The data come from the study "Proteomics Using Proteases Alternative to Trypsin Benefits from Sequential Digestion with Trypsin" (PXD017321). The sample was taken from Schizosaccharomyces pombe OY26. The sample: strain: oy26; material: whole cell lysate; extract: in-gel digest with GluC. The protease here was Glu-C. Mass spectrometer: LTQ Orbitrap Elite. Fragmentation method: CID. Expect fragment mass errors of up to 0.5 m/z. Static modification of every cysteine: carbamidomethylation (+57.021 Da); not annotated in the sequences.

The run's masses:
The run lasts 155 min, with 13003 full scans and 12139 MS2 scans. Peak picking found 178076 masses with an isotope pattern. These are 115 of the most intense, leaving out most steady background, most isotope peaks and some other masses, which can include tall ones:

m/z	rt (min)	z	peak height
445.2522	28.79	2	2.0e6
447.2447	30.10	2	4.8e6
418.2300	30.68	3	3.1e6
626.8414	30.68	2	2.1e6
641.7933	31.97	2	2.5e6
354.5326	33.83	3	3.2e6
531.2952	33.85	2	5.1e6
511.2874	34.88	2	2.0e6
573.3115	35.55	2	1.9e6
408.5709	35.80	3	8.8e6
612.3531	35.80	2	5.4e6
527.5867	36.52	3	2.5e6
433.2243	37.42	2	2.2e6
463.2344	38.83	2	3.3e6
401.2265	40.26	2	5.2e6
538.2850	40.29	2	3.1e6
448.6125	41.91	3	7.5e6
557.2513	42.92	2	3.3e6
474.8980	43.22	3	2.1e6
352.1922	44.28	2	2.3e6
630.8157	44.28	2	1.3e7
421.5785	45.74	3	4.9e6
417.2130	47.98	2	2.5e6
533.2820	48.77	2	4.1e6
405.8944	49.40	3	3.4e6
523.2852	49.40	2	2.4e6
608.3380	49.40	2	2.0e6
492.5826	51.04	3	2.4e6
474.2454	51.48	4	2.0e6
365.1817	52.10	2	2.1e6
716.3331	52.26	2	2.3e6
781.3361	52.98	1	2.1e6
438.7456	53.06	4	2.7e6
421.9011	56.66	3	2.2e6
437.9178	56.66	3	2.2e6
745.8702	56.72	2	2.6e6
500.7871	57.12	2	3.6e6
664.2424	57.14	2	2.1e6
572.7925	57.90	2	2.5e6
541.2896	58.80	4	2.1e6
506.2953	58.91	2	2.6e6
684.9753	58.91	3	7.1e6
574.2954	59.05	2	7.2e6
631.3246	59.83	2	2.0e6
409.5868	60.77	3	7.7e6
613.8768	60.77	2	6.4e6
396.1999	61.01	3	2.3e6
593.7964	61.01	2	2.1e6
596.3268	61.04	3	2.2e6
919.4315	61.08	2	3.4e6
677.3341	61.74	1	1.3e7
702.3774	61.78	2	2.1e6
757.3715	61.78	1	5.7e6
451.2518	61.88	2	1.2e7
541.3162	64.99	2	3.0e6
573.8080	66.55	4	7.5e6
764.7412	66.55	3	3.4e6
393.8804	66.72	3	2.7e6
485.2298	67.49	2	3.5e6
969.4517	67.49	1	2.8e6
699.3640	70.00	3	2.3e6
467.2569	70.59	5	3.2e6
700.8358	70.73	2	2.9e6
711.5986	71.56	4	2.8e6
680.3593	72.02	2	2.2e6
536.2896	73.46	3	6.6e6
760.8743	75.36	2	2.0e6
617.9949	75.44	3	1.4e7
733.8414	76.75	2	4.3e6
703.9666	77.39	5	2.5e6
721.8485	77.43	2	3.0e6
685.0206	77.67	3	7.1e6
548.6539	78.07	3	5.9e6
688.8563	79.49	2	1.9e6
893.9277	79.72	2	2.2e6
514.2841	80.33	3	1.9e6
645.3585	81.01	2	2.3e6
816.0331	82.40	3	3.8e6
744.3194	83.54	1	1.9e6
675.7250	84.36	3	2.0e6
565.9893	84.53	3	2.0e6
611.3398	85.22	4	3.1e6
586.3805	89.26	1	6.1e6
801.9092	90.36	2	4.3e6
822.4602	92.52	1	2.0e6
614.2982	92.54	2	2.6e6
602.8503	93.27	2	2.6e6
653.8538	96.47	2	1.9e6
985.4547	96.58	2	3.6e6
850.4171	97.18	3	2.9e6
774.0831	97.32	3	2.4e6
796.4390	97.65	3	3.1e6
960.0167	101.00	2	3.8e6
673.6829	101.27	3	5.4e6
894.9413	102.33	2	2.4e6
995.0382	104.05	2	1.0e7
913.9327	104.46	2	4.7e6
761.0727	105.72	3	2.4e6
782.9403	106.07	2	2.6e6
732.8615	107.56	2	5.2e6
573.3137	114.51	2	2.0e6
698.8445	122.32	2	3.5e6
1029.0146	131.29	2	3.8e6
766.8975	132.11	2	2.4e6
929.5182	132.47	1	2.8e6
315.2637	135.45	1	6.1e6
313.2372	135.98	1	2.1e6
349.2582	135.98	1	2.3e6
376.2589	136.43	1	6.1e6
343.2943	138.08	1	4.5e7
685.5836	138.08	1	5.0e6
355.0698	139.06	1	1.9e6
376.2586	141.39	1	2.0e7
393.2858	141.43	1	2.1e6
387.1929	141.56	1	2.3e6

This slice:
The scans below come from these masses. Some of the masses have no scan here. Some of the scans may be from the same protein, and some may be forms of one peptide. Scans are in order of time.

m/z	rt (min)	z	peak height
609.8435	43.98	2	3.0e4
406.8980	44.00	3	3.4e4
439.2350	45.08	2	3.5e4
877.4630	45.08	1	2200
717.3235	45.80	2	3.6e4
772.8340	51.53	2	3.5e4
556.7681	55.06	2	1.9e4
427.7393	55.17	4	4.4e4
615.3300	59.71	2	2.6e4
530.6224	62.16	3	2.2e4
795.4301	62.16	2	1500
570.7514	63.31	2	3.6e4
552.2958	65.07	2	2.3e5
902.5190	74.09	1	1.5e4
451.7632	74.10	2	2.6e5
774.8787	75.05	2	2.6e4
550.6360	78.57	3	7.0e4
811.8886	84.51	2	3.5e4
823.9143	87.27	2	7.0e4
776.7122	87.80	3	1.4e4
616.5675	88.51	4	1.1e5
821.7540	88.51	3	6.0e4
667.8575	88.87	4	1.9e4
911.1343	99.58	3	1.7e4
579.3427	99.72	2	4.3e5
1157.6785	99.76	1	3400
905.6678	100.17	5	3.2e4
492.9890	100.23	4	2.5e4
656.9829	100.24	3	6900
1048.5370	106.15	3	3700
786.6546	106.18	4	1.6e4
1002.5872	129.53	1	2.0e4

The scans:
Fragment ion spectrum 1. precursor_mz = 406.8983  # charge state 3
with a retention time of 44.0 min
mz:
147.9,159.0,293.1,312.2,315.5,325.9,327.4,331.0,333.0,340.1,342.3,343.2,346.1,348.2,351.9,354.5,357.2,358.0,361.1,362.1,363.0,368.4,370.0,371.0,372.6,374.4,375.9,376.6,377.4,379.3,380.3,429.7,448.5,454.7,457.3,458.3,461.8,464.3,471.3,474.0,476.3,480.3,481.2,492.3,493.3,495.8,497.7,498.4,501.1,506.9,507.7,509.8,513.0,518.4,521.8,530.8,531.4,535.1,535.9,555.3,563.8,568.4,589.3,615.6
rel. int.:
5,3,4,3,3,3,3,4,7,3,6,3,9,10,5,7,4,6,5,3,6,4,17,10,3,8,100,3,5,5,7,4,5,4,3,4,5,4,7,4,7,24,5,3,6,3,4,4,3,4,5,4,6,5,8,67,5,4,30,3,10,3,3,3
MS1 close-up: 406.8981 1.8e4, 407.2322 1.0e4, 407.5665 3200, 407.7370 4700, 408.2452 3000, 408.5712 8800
Potential peptides:
* GTTTRLIRATE (confidence 98%)
Protein: Aspartokinase (hom3, O60163)
Fragment annotation: 159.0 b(2) | 361.1 b(4) | 476.3 y(4) | 480.3 y(8)^2+ | 521.8 y(9)-H2O^2+ | 530.8 y(9)^2+ | 589.3 y(5)

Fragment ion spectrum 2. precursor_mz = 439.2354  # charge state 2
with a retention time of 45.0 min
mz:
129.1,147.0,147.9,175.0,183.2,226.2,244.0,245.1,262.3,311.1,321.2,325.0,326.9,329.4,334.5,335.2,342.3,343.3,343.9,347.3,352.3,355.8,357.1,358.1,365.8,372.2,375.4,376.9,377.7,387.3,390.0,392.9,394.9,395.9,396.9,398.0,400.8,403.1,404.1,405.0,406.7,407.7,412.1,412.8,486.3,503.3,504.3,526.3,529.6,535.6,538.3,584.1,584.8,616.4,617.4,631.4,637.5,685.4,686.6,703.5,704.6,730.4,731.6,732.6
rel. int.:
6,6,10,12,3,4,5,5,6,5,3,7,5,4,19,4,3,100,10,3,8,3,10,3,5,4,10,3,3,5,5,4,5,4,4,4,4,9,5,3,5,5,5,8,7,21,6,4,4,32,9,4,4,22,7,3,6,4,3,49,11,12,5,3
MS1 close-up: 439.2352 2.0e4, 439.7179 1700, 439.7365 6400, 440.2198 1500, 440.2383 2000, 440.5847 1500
Potential peptides:
* SSSIKINE (confidence 99%)
Protein: Protein sey1 (sey1, Q9UTE0)
Fragment annotation: 147.9 y(1) | 175.0 b(2) | 343.3 y(6)-H2O^2+ | 375.4 y(3) or b(4) | 503.3 y(4) or b(5) | 616.4 y(5) or b(6) | 685.4 y(6)-H2O | 703.5 y(6) | 704.6 y(6) 13C | 730.4 b(7)

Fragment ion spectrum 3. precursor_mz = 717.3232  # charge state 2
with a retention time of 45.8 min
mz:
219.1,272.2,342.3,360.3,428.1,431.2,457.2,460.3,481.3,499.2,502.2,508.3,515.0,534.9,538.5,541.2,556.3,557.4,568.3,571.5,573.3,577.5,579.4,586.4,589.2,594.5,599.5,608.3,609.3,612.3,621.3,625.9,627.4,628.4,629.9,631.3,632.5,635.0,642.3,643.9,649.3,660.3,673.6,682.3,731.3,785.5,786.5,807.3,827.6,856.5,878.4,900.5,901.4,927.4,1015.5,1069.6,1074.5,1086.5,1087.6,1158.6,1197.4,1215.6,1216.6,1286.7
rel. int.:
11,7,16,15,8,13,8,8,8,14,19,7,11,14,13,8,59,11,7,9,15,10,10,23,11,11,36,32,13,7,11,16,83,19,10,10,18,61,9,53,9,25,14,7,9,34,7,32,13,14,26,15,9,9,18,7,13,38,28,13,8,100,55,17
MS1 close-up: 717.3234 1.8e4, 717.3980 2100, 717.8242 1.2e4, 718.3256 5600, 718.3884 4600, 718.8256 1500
Potential peptides:
* KSGSPVASADDAEAE (confidence 99%)
Protein: Protein sey1 (sey1, Q9UTE0)
Fragment annotation: 219.1 y(2) | 342.3 b(4)-H2O | 360.3 b(4) | 457.2 b(5) | 508.3 b(11)^2+ | 556.3 b(6) | 557.4 b(6) 13C | 599.5 a(7) or b(13)-H2O^2+ | 608.3 b(13)^2+ | 627.4 b(7) | 628.4 b(7) 13C | 631.3 y(6)-H2O | 643.9 b(14)^2+ | 649.3 y(6) | 785.5 b(9) | 786.5 b(9) 13C | 807.3 y(8) | 878.4 y(9) | 900.5 b(10) | 901.4 b(10) 13C | 1015.5 b(11) | 1069.6 b(12)-NH3 | 1074.5 y(11) | 1086.5 b(12) | 1087.6 b(12) 13C | 1215.6 b(13) | 1216.6 b(13) 13C | 1286.7 b(14)

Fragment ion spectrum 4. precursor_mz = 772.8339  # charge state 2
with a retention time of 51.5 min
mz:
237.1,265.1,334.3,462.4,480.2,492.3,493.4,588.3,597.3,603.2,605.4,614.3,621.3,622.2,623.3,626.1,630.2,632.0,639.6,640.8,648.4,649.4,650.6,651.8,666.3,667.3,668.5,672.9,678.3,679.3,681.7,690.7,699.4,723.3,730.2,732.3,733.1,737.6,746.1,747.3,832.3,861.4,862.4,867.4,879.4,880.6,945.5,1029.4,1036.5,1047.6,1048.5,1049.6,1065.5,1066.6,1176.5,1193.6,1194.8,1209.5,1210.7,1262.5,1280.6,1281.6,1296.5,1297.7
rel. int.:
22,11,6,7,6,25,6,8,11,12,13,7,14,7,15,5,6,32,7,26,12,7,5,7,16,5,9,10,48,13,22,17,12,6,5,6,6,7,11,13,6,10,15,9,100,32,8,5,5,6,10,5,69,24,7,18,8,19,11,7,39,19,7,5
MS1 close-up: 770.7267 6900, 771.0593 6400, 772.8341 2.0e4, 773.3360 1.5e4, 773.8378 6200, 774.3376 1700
Potential peptides:
* TYSQWNSGERSTE (confidence 99%)
Protein: Trehalose-phosphatase (tpp1, P78875)
Fragment annotation: 237.1 a(2) | 265.1 b(2) | 334.3 b(3)-H2O | 480.2 b(4) | 492.3 y(4) | 493.4 y(4) 13C | 588.3 y(10)-H2O^2+ | 597.3 y(10)^2+ | 603.2 y(5)-H2O | 605.4 b(10)^2+ | 621.3 y(5) | 622.2 y(5) 13C | 632.0 y(11)-H2O^2+ | 640.8 y(11)^2+ | 648.4 b(5)-H2O | 666.3 b(5) | 667.3 b(5) 13C | 678.3 y(6) | 679.3 y(6) 13C | 699.4 b(12)^2+ | 747.3 y(7)-H2O | 861.4 y(8)-H2O | 862.4 y(8)-NH3 | 867.4 b(7) | 879.4 y(8) | 880.6 y(8) 13C | 1036.5 b(9)-NH3 | 1047.6 y(9)-H2O | 1048.5 y(9)-NH3 | 1049.6 y(9)-NH3 13C | 1065.5 y(9) | 1066.6 y(9) 13C | 1176.5 y(10)-NH3 | 1193.6 y(10) | 1209.5 b(10) | 1262.5 y(11)-H2O | 1280.6 y(11) | 1281.6 y(11) 13C | 1296.5 b(11) | 1297.7 b(11) 13C

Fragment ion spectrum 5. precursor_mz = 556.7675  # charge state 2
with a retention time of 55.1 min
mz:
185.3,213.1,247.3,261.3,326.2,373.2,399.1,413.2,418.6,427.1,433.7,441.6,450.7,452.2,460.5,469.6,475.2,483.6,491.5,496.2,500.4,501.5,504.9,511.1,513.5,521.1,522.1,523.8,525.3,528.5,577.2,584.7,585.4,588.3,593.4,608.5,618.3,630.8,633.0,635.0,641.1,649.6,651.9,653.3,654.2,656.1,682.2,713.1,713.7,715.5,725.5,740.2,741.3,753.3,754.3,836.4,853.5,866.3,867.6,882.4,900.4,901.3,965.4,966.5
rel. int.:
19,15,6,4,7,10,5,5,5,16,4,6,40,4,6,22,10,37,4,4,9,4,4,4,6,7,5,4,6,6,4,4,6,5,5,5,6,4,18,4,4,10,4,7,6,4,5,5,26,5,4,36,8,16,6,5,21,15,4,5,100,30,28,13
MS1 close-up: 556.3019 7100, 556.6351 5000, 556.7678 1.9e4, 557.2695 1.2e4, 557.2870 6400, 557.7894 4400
Potential peptides:
* LVCSKYDVE (confidence 99%)
Protein: Trehalose-phosphatase (tpp1, P78875)
Fragment annotation: 185.3 a(2) | 213.1 b(2) | 373.2 b(3) | 450.7 y(7)^2+ | 483.6 b(8)^2+ | 500.4 y(8)^2+ | 525.3 y(4) | 588.3 b(5) | 653.3 y(5) | 740.2 y(6) | 741.3 y(6) 13C | 866.3 b(7) | 882.4 y(7)-H2O | 900.4 y(7) | 901.3 y(7) 13C | 965.4 b(8) | 966.5 b(8) 13C

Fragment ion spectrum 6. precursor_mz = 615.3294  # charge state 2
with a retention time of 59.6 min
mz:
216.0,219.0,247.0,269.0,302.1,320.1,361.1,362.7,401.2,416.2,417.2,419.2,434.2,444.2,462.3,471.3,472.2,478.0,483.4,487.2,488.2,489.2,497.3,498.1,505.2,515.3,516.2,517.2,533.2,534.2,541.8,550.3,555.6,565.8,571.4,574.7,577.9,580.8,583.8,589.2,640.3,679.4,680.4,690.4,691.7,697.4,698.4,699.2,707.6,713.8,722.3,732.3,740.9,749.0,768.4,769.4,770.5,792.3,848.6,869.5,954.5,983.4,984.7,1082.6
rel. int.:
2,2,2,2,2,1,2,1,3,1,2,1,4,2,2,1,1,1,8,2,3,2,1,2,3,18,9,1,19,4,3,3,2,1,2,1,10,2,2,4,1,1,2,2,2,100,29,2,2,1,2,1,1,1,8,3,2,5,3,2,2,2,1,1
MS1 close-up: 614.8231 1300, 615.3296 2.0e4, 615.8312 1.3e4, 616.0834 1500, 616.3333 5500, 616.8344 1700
Potential peptides:
* FVNTAPPKVQE (confidence 99%)
Protein: Phosphatidylethanolamine N-methyltransferase (cho2, O74787)
Fragment annotation: 219.0 a(2) | 247.0 b(2) | 361.1 b(3) | 434.2 a(4) | 505.2 a(5) | 515.3 b(5)-H2O | 533.2 b(5) | 534.2 b(5) 13C | 697.4 y(6) | 698.4 y(6) 13C | 768.4 y(7) | 769.4 y(7) 13C | 954.5 b(9) | 983.4 y(9)

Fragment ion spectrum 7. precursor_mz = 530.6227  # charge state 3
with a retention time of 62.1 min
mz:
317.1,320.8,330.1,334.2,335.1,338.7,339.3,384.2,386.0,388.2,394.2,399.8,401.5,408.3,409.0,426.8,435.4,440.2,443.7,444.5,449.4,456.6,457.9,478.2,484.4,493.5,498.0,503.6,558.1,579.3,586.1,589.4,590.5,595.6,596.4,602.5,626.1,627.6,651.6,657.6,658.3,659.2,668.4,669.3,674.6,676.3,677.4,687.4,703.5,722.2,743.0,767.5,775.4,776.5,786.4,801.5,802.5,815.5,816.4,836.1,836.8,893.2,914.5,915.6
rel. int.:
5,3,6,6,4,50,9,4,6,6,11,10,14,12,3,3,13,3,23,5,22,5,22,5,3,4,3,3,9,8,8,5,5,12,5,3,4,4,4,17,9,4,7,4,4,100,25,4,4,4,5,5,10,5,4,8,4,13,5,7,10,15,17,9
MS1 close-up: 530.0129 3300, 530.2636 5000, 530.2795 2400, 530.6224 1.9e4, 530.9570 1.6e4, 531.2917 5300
Potential peptides:
* LAKQNLFVPTSDKE (confidence 99%)
Protein: 26S proteasome regulatory subunit rpn12 (rpn12, P50524)
Fragment annotation: 338.7 y(6)^2+ | 388.2 y(7)^2+ | 408.3 b(7)^2+ | 457.9 b(8)^2+ | 478.2 y(4) | 579.3 y(5) | 658.3 y(6)-H2O or b(12)^2+ | 668.4 b(6) | 669.3 b(6) 13C | 676.3 y(6) | 677.4 y(6) 13C | 703.5 y(12)^2+ | 775.4 y(7) | 776.5 y(7) 13C | 815.5 b(7) | 816.4 b(7) 13C | 914.5 b(8) | 915.6 b(8) 13C

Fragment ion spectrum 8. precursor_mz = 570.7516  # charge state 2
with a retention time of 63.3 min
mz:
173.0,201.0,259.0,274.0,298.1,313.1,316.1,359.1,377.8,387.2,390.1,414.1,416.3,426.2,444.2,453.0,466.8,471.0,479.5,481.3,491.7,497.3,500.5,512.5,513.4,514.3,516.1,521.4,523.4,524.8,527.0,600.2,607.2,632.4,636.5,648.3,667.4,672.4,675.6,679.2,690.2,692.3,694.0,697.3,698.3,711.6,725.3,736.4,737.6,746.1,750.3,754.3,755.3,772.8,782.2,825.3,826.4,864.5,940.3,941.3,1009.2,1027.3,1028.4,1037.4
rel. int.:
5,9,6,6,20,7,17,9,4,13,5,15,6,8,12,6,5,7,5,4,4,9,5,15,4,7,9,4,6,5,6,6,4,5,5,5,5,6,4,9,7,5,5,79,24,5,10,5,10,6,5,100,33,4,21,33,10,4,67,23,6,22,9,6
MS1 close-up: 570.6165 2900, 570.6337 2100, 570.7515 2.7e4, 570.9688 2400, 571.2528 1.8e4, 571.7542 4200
Potential peptides:
* LSDAGPWHEE (confidence 99%)
Protein: Sec14 cytosolic factor (sec14, Q10137)
Fragment annotation: 201.0 b(2) | 259.0 y(2)-H2O | 298.1 b(3)-H2O | 316.1 b(3) | 359.1 a(4) | 377.8 y(6)^2+ | 387.2 b(4) | 414.1 y(3) | 426.2 b(5)-H2O | 444.2 b(5) | 497.3 b(9)^2+ | 514.3 y(9)^2+ | 600.2 y(4) | 679.2 y(5)-H2O | 697.3 y(5) | 698.3 y(5) 13C | 754.3 y(6) | 755.3 y(6) 13C | 825.3 y(7) | 826.4 y(7) 13C | 864.5 b(8) | 940.3 y(8) | 941.3 y(8) 13C | 1027.3 y(9) | 1028.4 y(9) 13C

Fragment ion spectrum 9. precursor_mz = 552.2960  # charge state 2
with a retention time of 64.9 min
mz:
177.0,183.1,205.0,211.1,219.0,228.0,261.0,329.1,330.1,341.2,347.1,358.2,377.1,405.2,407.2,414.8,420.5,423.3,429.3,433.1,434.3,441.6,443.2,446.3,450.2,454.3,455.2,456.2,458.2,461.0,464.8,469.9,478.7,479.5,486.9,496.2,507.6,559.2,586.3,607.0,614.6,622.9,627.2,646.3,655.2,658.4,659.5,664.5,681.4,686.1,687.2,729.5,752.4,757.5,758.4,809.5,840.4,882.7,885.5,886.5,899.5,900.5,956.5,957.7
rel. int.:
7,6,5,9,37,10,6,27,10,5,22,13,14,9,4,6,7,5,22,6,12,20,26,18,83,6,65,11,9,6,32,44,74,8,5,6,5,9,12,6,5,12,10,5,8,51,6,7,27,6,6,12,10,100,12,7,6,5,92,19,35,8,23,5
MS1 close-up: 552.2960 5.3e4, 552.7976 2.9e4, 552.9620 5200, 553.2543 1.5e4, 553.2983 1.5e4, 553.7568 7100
Potential peptides:
* GFPRTVVQAE (confidence 99%)
Protein: Adenylate kinase (adk1, P33075)
Fragment annotation: 177.0 a(2) | 205.0 b(2) | 219.0 y(2) | 329.1 y(3)-H2O | 347.1 y(3) | 429.3 y(4)-NH3 | 443.2 b(8)^2+ | 446.3 y(4) | 450.2 y(8)^2+ | 458.2 b(4) | 478.7 b(9)^2+ | 559.2 b(5) | 646.3 y(6) | 658.4 b(6) | 659.5 b(6) 13C | 729.5 a(7) | 757.5 b(7) | 758.4 b(7) 13C | 885.5 b(8) | 886.5 b(8) 13C | 899.5 y(8) | 900.5 y(8) 13C | 956.5 b(9) | 957.7 b(9) 13C

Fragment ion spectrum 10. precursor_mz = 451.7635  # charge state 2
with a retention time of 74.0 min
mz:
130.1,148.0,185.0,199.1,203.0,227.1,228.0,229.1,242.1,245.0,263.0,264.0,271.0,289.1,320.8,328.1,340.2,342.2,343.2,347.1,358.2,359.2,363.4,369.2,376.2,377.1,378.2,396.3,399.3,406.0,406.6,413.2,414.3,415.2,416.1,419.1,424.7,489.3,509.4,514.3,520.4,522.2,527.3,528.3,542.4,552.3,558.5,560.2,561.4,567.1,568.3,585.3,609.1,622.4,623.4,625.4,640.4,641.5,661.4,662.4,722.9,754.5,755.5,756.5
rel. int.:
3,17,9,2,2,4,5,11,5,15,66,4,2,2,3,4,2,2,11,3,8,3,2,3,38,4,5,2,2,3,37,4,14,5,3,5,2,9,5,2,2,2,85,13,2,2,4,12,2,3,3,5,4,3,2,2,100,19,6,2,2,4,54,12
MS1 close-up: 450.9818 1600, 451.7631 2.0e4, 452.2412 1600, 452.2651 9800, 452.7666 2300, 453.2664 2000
Potential peptides:
* KLTALLDE (confidence 99%)
Protein: Adenylate kinase (adk1, P33075)
Fragment annotation: 130.1 y(1)-H2O | 148.0 y(1) | 242.1 b(2) | 245.0 y(2)-H2O | 263.0 y(2) | 343.2 b(3) | 358.2 y(3)-H2O | 376.2 y(3) | 377.1 y(3) 13C | 396.3 b(4)-H2O | 414.3 b(4) | 415.2 b(4) 13C | 489.3 y(4) | 509.4 b(5)-H2O | 527.3 b(5) | 528.3 b(5) 13C | 560.2 y(5) | 561.4 y(5) 13C | 622.4 b(6)-H2O | 640.4 b(6) | 641.5 b(6) 13C | 661.4 y(6) | 662.4 y(6) 13C | 755.5 b(7) | 756.5 b(7) 13C

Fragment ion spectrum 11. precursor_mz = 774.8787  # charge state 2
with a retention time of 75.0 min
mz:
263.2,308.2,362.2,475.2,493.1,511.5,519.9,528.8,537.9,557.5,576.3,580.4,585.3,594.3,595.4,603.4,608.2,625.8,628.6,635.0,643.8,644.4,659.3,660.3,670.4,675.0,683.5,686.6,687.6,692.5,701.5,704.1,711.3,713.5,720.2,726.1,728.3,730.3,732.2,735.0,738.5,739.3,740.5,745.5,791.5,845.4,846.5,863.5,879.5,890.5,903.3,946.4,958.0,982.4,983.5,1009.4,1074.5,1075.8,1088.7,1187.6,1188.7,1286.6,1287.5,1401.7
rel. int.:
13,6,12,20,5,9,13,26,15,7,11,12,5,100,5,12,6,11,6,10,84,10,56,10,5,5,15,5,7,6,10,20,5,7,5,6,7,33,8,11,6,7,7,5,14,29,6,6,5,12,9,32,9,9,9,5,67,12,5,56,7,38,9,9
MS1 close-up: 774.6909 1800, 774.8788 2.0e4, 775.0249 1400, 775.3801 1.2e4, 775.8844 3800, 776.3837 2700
Potential peptides:
* [Acetyl]-STASNRVSTQIVDE (confidence 99%)
Protein: Protein sey1 (sey1, Q9UTE0)
Fragment annotation: 263.2 y(2) | 362.2 y(3) | 475.2 y(4) | 537.9 b(10)^2+ | 585.3 y(5)-H2O | 594.3 b(11)^2+ | 603.4 y(5) | 643.8 b(12)^2+ | 659.3 b(6) | 660.3 b(6) 13C | 701.5 b(13)^2+ or y(13)-H2O^2+ | 704.1 y(6) | 740.5 b(7)-H2O | 791.5 y(7) | 845.4 b(8) | 846.5 b(8) 13C | 890.5 y(8) | 946.4 b(9) | 1074.5 b(10) | 1187.6 b(11) | 1188.7 b(11) 13C | 1286.6 b(12) | 1287.5 b(12) 13C | 1401.7 b(13)

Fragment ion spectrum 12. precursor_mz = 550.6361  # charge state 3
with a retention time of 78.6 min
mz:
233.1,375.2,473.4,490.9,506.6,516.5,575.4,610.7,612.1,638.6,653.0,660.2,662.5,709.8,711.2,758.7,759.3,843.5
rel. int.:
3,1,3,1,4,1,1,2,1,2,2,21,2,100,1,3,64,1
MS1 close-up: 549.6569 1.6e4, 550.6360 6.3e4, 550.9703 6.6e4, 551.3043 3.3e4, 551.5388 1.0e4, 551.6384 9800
Potential peptides: unknown

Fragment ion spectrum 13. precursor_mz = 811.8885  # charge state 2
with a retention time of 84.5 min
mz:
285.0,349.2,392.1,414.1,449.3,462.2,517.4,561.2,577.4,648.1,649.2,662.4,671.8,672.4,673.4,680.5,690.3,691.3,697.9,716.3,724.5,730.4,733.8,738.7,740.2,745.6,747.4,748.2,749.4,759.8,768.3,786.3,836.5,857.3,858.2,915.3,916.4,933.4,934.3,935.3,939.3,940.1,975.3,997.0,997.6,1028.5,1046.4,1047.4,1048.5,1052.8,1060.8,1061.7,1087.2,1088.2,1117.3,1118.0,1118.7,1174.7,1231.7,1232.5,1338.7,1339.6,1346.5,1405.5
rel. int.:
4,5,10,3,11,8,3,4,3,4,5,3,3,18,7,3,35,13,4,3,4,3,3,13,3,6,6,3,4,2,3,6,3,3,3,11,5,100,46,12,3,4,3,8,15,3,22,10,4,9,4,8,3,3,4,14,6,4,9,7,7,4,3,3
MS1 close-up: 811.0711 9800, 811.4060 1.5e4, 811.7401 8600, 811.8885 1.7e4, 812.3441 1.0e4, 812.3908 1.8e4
Potential peptides:
* [Acetyl]-SVYGKIPSTSFEHE (confidence 99%)
Protein: Trehalose-phosphatase (tpp1, P78875)
Fragment annotation: 285.0 y(2) | 392.1 b(3) | 414.1 y(3) | 449.3 b(4) | 561.2 y(4) | 577.4 b(5) | 648.1 y(5) | 662.4 a(6) | 672.4 b(6)-H2O | 690.3 b(6) | 691.3 b(6) 13C | 697.9 y(12)^2+ | 738.7 b(13)^2+ or y(13)-H2O^2+ | 747.4 y(13)^2+ | 915.3 y(8)-H2O | 916.4 y(8)-H2O 13C | 933.4 y(8) | 934.3 y(8) 13C | 975.3 b(9) | 1028.5 y(9)-H2O | 1046.4 y(9) | 1047.4 y(9) 13C | 1231.7 y(11) | 1232.5 y(11) 13C | 1338.7 b(12) | 1339.6 b(12) 13C

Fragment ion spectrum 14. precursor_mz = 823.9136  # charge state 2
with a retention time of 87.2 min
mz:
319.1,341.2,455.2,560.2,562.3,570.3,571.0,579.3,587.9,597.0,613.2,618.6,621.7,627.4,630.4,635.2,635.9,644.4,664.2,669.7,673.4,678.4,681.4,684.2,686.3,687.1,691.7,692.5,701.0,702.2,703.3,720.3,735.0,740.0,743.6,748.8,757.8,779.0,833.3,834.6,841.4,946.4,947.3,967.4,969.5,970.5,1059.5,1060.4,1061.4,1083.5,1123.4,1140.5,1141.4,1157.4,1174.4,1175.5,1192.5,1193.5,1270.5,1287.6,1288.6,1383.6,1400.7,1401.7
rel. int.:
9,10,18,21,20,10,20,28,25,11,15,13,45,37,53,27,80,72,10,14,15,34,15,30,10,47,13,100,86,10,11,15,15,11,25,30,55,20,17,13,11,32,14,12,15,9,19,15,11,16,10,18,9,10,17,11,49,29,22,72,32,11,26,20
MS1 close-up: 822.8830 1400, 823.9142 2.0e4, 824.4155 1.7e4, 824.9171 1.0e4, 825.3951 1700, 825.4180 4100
Potential peptides:
* ILNNPECKNGFILD (confidence 99%)
Protein: Adenylate kinase (adk1, P33075)
Fragment annotation: 341.2 b(3) | 455.2 b(4) | 571.0 b(10)^2+ | 597.0 y(10)^2+ | 644.4 b(11)^2+ | 664.2 b(6)-NH3 | 678.4 y(6) | 681.4 b(6) | 701.0 b(12)^2+ | 841.4 b(7) | 969.5 b(8) | 970.5 b(8) 13C | 1083.5 b(9) | 1140.5 b(10) | 1141.4 b(10) 13C | 1192.5 y(10) | 1193.5 y(10) 13C | 1270.5 b(11)-NH3 | 1287.6 b(11) | 1288.6 b(11) 13C | 1383.6 b(12)-NH3 | 1400.7 b(12) | 1401.7 b(12) 13C

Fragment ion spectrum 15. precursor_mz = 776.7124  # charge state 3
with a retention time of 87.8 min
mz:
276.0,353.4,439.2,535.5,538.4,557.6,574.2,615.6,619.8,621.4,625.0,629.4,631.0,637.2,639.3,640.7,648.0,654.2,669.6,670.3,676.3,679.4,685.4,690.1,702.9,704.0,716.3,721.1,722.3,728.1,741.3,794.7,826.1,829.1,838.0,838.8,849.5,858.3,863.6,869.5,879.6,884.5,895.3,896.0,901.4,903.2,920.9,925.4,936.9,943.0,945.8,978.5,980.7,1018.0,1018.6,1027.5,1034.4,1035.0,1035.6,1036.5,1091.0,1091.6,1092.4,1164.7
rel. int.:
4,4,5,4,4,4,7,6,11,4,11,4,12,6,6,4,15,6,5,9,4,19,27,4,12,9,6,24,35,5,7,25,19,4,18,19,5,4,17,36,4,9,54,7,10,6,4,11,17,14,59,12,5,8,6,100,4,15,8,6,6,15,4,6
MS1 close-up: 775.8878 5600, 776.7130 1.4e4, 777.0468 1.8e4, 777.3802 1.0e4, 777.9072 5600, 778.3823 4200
Potential peptides:
* RATNNLVDLATDRFSNTYQE (confidence 99%)
Protein: Protein sey1 (sey1, Q9UTE0)
Fragment annotation: 276.0 y(2) | 439.2 y(3) | 631.0 y(10)^2+ | 654.2 y(5) | 670.3 b(6) | 685.4 b(18)^3+ | 721.1 b(13)^2+ | 741.3 y(6) | 794.7 b(14)^2+ | 838.0 b(15)^2+ | 884.5 b(8) | 895.3 b(16)^2+ | 936.9 b(17)-NH3^2+ or b(17)-H2O^2+ | 945.8 b(17)^2+ | 1018.0 b(18)-H2O^2+ | 1027.5 b(18)^2+ | 1091.0 b(19)^2+

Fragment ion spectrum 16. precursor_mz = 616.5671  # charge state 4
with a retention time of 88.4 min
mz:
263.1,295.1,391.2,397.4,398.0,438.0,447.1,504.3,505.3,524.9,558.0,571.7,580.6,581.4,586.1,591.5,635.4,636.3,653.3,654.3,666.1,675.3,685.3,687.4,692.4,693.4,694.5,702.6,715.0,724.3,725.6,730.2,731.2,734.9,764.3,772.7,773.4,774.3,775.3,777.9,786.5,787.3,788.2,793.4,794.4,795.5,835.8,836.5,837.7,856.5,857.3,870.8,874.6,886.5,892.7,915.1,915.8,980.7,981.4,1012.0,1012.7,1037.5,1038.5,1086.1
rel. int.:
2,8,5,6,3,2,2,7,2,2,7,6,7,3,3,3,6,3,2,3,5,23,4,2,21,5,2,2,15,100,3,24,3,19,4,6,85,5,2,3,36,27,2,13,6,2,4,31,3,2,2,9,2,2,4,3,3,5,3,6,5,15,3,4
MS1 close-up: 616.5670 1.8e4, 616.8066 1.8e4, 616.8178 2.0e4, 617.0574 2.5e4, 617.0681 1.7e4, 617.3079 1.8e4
Potential peptides:
* AKKIMDQGGLVSDDIVTGMIKDE (confidence 99%)
Protein: Adenylate kinase (adk1, P33075)
Fragment annotation: 263.1 y(2) | 391.2 y(3) | 504.3 y(4) | 505.3 y(4) 13C | 635.4 y(5) | 636.3 y(5) 13C | 675.3 y(6)-NH3 | 687.4 b(6) | 692.4 y(6) | 693.4 y(6) 13C | 730.2 b(14)^2+ | 786.5 b(15)^2+ | 793.4 y(7) | 794.4 y(7) 13C | 915.1 b(18)^2+ | 980.7 b(19)^2+ | 1012.0 y(19)^2+ | 1037.5 b(20)^2+

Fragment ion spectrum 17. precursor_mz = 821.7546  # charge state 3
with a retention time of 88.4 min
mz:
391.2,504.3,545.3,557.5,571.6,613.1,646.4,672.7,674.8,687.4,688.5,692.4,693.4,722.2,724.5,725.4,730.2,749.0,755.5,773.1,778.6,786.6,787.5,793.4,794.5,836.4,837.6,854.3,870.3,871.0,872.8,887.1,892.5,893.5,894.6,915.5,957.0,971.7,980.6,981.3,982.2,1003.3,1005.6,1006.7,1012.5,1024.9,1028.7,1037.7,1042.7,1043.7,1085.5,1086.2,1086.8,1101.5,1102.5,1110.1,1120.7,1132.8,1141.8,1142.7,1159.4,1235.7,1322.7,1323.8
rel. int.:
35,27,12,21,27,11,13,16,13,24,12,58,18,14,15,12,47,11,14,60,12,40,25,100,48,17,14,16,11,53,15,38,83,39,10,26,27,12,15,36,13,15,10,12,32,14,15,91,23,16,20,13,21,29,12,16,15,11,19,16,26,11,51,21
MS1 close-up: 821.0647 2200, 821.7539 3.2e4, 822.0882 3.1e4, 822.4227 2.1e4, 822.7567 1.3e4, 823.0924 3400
The same neutral mass as scan 16, in a different charge state and at about the same time. Shared peaks include scan 16's b(14)^2+, b(15)^2+, b(19)^2+, y(3), y(4), y(6), y(7) and y(19)^2+.
Potential peptides:
* AKKIMDQGGLVSDDIVTGMIKDE (confidence 99%)
Protein: Adenylate kinase (adk1, P33075)
Fragment annotation: 391.2 y(3) | 504.3 y(4) | 571.6 b(11)^2+ | 672.7 b(13)^2+ | 687.4 b(6) | 688.5 b(6) 13C | 692.4 y(6) | 693.4 y(6) 13C | 730.2 b(14)^2+ | 773.1 b(22)^3+ | 786.6 b(15)^2+ | 793.4 y(7) | 794.5 y(7) 13C | 892.5 y(8) | 893.5 y(8) 13C | 971.7 b(19)-H2O^2+ | 980.6 b(19)^2+ | 1005.6 y(9) | 1012.5 y(19)^2+ | 1042.7 b(10) | 1043.7 b(10) 13C | 1101.5 b(21)^2+ | 1120.7 y(10) | 1132.8 y(21)^2+ | 1141.8 b(11) | 1142.7 b(11) 13C | 1235.7 y(11) | 1322.7 y(12) | 1323.8 y(12) 13C

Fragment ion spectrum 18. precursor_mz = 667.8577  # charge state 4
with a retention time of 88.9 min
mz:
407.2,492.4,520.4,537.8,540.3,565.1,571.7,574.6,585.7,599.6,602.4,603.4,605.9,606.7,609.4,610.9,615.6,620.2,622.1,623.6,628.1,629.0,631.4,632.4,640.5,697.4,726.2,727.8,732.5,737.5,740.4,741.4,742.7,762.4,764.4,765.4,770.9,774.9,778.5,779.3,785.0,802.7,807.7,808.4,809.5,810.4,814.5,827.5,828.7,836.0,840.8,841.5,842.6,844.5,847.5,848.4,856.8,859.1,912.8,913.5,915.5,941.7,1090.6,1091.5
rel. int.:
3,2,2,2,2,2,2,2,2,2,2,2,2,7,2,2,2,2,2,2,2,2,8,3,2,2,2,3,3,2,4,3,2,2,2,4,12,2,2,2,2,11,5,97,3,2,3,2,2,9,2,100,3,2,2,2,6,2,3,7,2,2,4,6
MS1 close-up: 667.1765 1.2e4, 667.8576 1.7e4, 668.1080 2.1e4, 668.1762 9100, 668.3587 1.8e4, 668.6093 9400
Potential peptides: not identified

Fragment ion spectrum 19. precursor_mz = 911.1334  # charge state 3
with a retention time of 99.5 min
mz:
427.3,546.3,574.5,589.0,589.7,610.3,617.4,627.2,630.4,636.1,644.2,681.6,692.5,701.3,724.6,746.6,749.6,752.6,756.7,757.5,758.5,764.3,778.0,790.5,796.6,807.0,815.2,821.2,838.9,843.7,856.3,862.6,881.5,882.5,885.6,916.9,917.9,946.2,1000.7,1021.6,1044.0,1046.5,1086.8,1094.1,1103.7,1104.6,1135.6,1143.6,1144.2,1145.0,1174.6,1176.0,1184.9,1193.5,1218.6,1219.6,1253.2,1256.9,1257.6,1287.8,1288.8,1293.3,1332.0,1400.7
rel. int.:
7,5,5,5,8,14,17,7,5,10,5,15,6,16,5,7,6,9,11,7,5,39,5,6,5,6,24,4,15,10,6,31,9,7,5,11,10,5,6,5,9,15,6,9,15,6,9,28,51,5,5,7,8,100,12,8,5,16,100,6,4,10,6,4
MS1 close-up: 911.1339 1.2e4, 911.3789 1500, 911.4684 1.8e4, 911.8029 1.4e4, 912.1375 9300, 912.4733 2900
Compared with scan 14, the neutral mass is about 1084.57 Da heavier. The peaks in common include scan 14's b(6), b(11), b(12) and b(12)^2+.
Potential peptides:
* ILNNPECKNGFILDGFPRTVVQAE (confidence 99%)
Protein: Adenylate kinase (adk1, P33075)
Fragment annotation: 681.6 b(6) | 701.3 b(12)^2+ | 796.6 y(14)^2+ | 815.2 b(14)^2+ | 843.7 b(15)^2+ | 881.5 y(8)-H2O | 916.9 b(16)^2+ | 946.2 y(17)^2+ | 1044.0 b(18)^2+ | 1046.5 y(9) | 1094.1 b(19)^2+ | 1103.7 y(10) | 1104.6 y(10) 13C | 1143.6 b(20)^2+ | 1193.5 b(21)^2+ | 1218.6 y(11) | 1219.6 y(11) 13C | 1253.2 y(22)^2+ | 1257.6 b(22)^2+ | 1287.8 b(11) | 1288.8 b(11) 13C | 1400.7 b(12)

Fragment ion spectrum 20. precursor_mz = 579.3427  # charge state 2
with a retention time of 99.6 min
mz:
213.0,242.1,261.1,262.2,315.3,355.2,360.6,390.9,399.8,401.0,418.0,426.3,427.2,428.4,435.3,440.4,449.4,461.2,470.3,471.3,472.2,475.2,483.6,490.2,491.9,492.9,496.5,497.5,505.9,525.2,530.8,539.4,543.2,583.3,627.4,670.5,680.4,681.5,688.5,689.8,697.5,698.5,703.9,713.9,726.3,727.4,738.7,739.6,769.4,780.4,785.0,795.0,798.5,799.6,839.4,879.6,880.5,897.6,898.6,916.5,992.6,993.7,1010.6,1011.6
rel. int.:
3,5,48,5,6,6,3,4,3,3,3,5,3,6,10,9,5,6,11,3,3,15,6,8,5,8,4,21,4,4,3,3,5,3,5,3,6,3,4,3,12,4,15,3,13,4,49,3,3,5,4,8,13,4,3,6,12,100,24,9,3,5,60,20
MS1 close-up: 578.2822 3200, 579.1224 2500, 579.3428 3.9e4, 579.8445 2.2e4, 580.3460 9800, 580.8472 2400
Potential peptides:
* LKLDLNTVLE (confidence 99%)
Protein: Adenylate kinase (adk1, P33075)
Fragment annotation: 242.1 b(2) | 261.1 y(2) | 355.2 b(3) | 440.4 b(8)-H2O^2+ | 461.2 y(4) | 470.3 b(4) | 471.3 b(4) 13C | 583.3 b(5) | 680.4 b(6)-NH3 | 681.5 b(6)-NH3 13C | 688.5 y(6) | 697.5 b(6) | 698.5 b(6) 13C | 780.4 b(7)-H2O | 798.5 b(7) | 799.6 b(7) 13C | 879.6 b(8)-H2O | 880.5 b(8)-NH3 | 897.6 b(8) | 898.6 b(8) 13C | 916.5 y(8) | 992.6 b(9)-H2O | 993.7 b(9)-NH3 | 1010.6 b(9) | 1011.6 b(9) 13C

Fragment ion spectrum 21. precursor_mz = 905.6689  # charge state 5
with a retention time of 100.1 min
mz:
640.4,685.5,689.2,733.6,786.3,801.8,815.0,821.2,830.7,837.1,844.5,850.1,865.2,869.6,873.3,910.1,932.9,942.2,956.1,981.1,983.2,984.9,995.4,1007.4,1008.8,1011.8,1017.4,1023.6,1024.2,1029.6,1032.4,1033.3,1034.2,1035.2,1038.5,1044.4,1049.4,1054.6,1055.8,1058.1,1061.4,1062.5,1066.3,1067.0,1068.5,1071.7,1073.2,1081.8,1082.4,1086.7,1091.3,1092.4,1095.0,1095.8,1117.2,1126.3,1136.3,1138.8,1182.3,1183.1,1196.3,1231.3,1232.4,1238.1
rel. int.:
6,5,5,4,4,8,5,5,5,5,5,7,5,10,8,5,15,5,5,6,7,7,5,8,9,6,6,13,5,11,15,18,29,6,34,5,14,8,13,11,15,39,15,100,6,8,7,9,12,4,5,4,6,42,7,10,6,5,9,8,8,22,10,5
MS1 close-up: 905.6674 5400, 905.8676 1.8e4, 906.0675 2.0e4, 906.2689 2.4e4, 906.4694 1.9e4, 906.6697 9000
Potential peptides:
* ELVCSKYDVEIM[Oxidation]RGKAN[Deamidated]LEVRPSSINKGGIVKQILSSYPE (confidence 30%)
* ELVCSKYDVEIM[Oxidation]RGKANLEVRPSSIN[Deamidated]KGGIVKQILSSYPE (confidence 10%)
* ELVCSKYDVEIM[Oxidation]RGKANLEVRPSSINKGGIVKQILSSYPE picked at isotope +1 (confidence 10%)
Deamidation and a 13C precursor both add about 1 Da.
Protein: Trehalose-phosphatase (tpp1, P78875), if the peptide is right
Fragment annotation, assuming the first: 995.4 b(8) | 1062.5 b(18)^2+

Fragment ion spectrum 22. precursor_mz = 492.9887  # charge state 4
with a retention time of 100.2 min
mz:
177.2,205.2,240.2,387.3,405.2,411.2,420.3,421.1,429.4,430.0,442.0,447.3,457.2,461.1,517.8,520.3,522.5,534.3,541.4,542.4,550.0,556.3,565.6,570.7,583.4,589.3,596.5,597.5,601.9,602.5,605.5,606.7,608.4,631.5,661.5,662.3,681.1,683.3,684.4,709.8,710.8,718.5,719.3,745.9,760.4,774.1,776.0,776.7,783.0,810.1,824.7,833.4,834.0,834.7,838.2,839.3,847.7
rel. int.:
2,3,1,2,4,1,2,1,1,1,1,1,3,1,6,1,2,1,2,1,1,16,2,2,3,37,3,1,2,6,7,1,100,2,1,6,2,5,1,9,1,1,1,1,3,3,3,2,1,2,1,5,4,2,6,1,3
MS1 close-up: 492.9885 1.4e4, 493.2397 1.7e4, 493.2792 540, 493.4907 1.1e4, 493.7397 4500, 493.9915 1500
Potential peptides:
* FGVDDLIKNFHYDEKE (confidence 99%)
Protein: Sec14 cytosolic factor (sec14, Q10137)
Fragment annotation: 205.2 b(2) | 405.2 y(3) | 517.8 y(12)^3+ | 556.3 y(13)^3+ | 589.3 y(14)^3+ | 596.5 y(9)-H2O^2+ | 605.5 y(9)^2+ | 608.4 y(15)^3+ or b(15)^3+ | 683.3 y(5) | 684.4 y(5) 13C | 709.8 y(11)-H2O^2+ or y(11)-NH3^2+ | 760.4 b(7) | 774.1 b(13)-H2O^2+ | 776.0 y(12)^2+ | 833.4 y(13)^2+ | 847.7 b(14)^2+

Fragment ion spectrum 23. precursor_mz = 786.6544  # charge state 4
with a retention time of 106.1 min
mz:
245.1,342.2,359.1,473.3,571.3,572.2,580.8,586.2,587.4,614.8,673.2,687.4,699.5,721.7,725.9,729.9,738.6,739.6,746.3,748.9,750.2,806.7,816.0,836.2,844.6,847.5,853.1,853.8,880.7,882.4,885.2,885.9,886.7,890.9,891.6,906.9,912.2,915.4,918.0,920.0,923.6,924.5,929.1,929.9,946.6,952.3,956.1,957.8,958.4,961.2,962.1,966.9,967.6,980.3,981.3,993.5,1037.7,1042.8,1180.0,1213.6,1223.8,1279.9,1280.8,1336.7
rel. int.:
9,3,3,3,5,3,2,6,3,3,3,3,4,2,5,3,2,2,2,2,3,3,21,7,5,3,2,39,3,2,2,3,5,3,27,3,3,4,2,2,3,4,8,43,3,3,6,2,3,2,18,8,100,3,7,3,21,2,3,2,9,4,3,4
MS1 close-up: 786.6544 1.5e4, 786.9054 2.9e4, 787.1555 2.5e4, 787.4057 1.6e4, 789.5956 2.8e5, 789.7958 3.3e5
Potential peptides:
* AKKIMDQGGLVSDDIVTGMIKDEILNNPE (confidence 99%)
Protein: Adenylate kinase (adk1, P33075)
Fragment annotation: 245.1 y(2) | 359.1 y(3) | 473.3 y(4) | 586.2 y(5) | 587.4 y(5) 13C | 614.8 b(12)^2+ | 687.4 b(6) | 699.5 y(6) | 729.9 b(14)^2+ | 816.0 b(23)^3+ | 836.2 b(16)^2+ | 853.8 b(24)^3+ | 886.7 b(17)^2+ | 891.6 b(25)^3+ or y(16)-H2O^2+ | 958.4 y(17)^2+ | 967.6 b(27)^3+ | 1279.9 b(24)^2+

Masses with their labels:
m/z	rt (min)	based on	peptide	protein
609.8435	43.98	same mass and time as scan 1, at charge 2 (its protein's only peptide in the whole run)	GTTTRLIRATE	hom3 (rests on one peptide)
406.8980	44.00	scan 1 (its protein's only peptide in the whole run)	GTTTRLIRATE	hom3 (rests on one peptide)
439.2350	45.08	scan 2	SSSIKINE	sey1
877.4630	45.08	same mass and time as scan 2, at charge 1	SSSIKINE	sey1
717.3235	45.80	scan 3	KSGSPVASADDAEAE	sey1
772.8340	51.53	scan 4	TYSQWNSGERSTE	tpp1
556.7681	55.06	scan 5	LVCSKYDVE	tpp1
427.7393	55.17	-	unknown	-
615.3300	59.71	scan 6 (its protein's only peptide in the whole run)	FVNTAPPKVQE	cho2 (rests on one peptide)
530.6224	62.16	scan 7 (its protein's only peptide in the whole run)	LAKQNLFVPTSDKE	rpn12 (rests on one peptide)
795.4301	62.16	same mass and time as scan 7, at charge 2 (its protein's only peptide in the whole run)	LAKQNLFVPTSDKE	rpn12 (rests on one peptide)
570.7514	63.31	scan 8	LSDAGPWHEE	sec14
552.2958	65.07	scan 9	GFPRTVVQAE	adk1
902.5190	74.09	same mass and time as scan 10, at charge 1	KLTALLDE	adk1
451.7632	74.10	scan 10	KLTALLDE	adk1
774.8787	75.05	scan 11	[Acetyl]-STASNRVSTQIVDE	sey1
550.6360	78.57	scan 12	unknown	-
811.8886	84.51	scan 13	[Acetyl]-SVYGKIPSTSFEHE	tpp1
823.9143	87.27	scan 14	ILNNPECKNGFILD	adk1
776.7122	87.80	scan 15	RATNNLVDLATDRFSNTYQE	sey1
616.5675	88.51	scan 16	AKKIMDQGGLVSDDIVTGMIKDE	adk1
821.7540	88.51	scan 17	AKKIMDQGGLVSDDIVTGMIKDE	adk1
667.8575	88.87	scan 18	unknown	-
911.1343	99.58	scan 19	ILNNPECKNGFILDGFPRTVVQAE	adk1
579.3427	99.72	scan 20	LKLDLNTVLE	adk1
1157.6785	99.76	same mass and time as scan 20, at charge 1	LKLDLNTVLE	adk1
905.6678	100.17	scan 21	ELVCSKYDVEIM[Oxidation]RGKAN[Deamidated]LEVRPSSINKGGIVKQILSSYPE (only a guess)	tpp1, if the peptide is right
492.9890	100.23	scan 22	FGVDDLIKNFHYDEKE	sec14
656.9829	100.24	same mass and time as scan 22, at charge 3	FGVDDLIKNFHYDEKE	sec14
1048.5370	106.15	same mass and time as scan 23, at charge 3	AKKIMDQGGLVSDDIVTGMIKDEILNNPE	adk1
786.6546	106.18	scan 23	AKKIMDQGGLVSDDIVTGMIKDEILNNPE	adk1
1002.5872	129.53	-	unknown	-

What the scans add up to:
- Scans 2, 3, 11 and 15: 4 peptides of Protein sey1 (sey1, Q9UTE0). These scans cover residues 2-15, 399-406, 712-731 and 743-757 of its 762 residues.
- Scans 4, 5 and 13: 3 peptides of Trehalose-phosphatase (tpp1, P78875). These scans cover residues 2-15, 121-133 and 709-717 of its 817 residues. Scan 21 may belong here too.
- Scans 8 and 22: 2 peptides of Sec14 cytosolic factor (sec14, Q10137). These scans cover residues 81-96 and 271-280 of its 286 residues.
- Scans 9, 10, 14, 16, 17, 19, 20 and 23: 7 peptides of Adenylate kinase (adk1, P33075). These scans cover residues 52-116 of its 220 residues.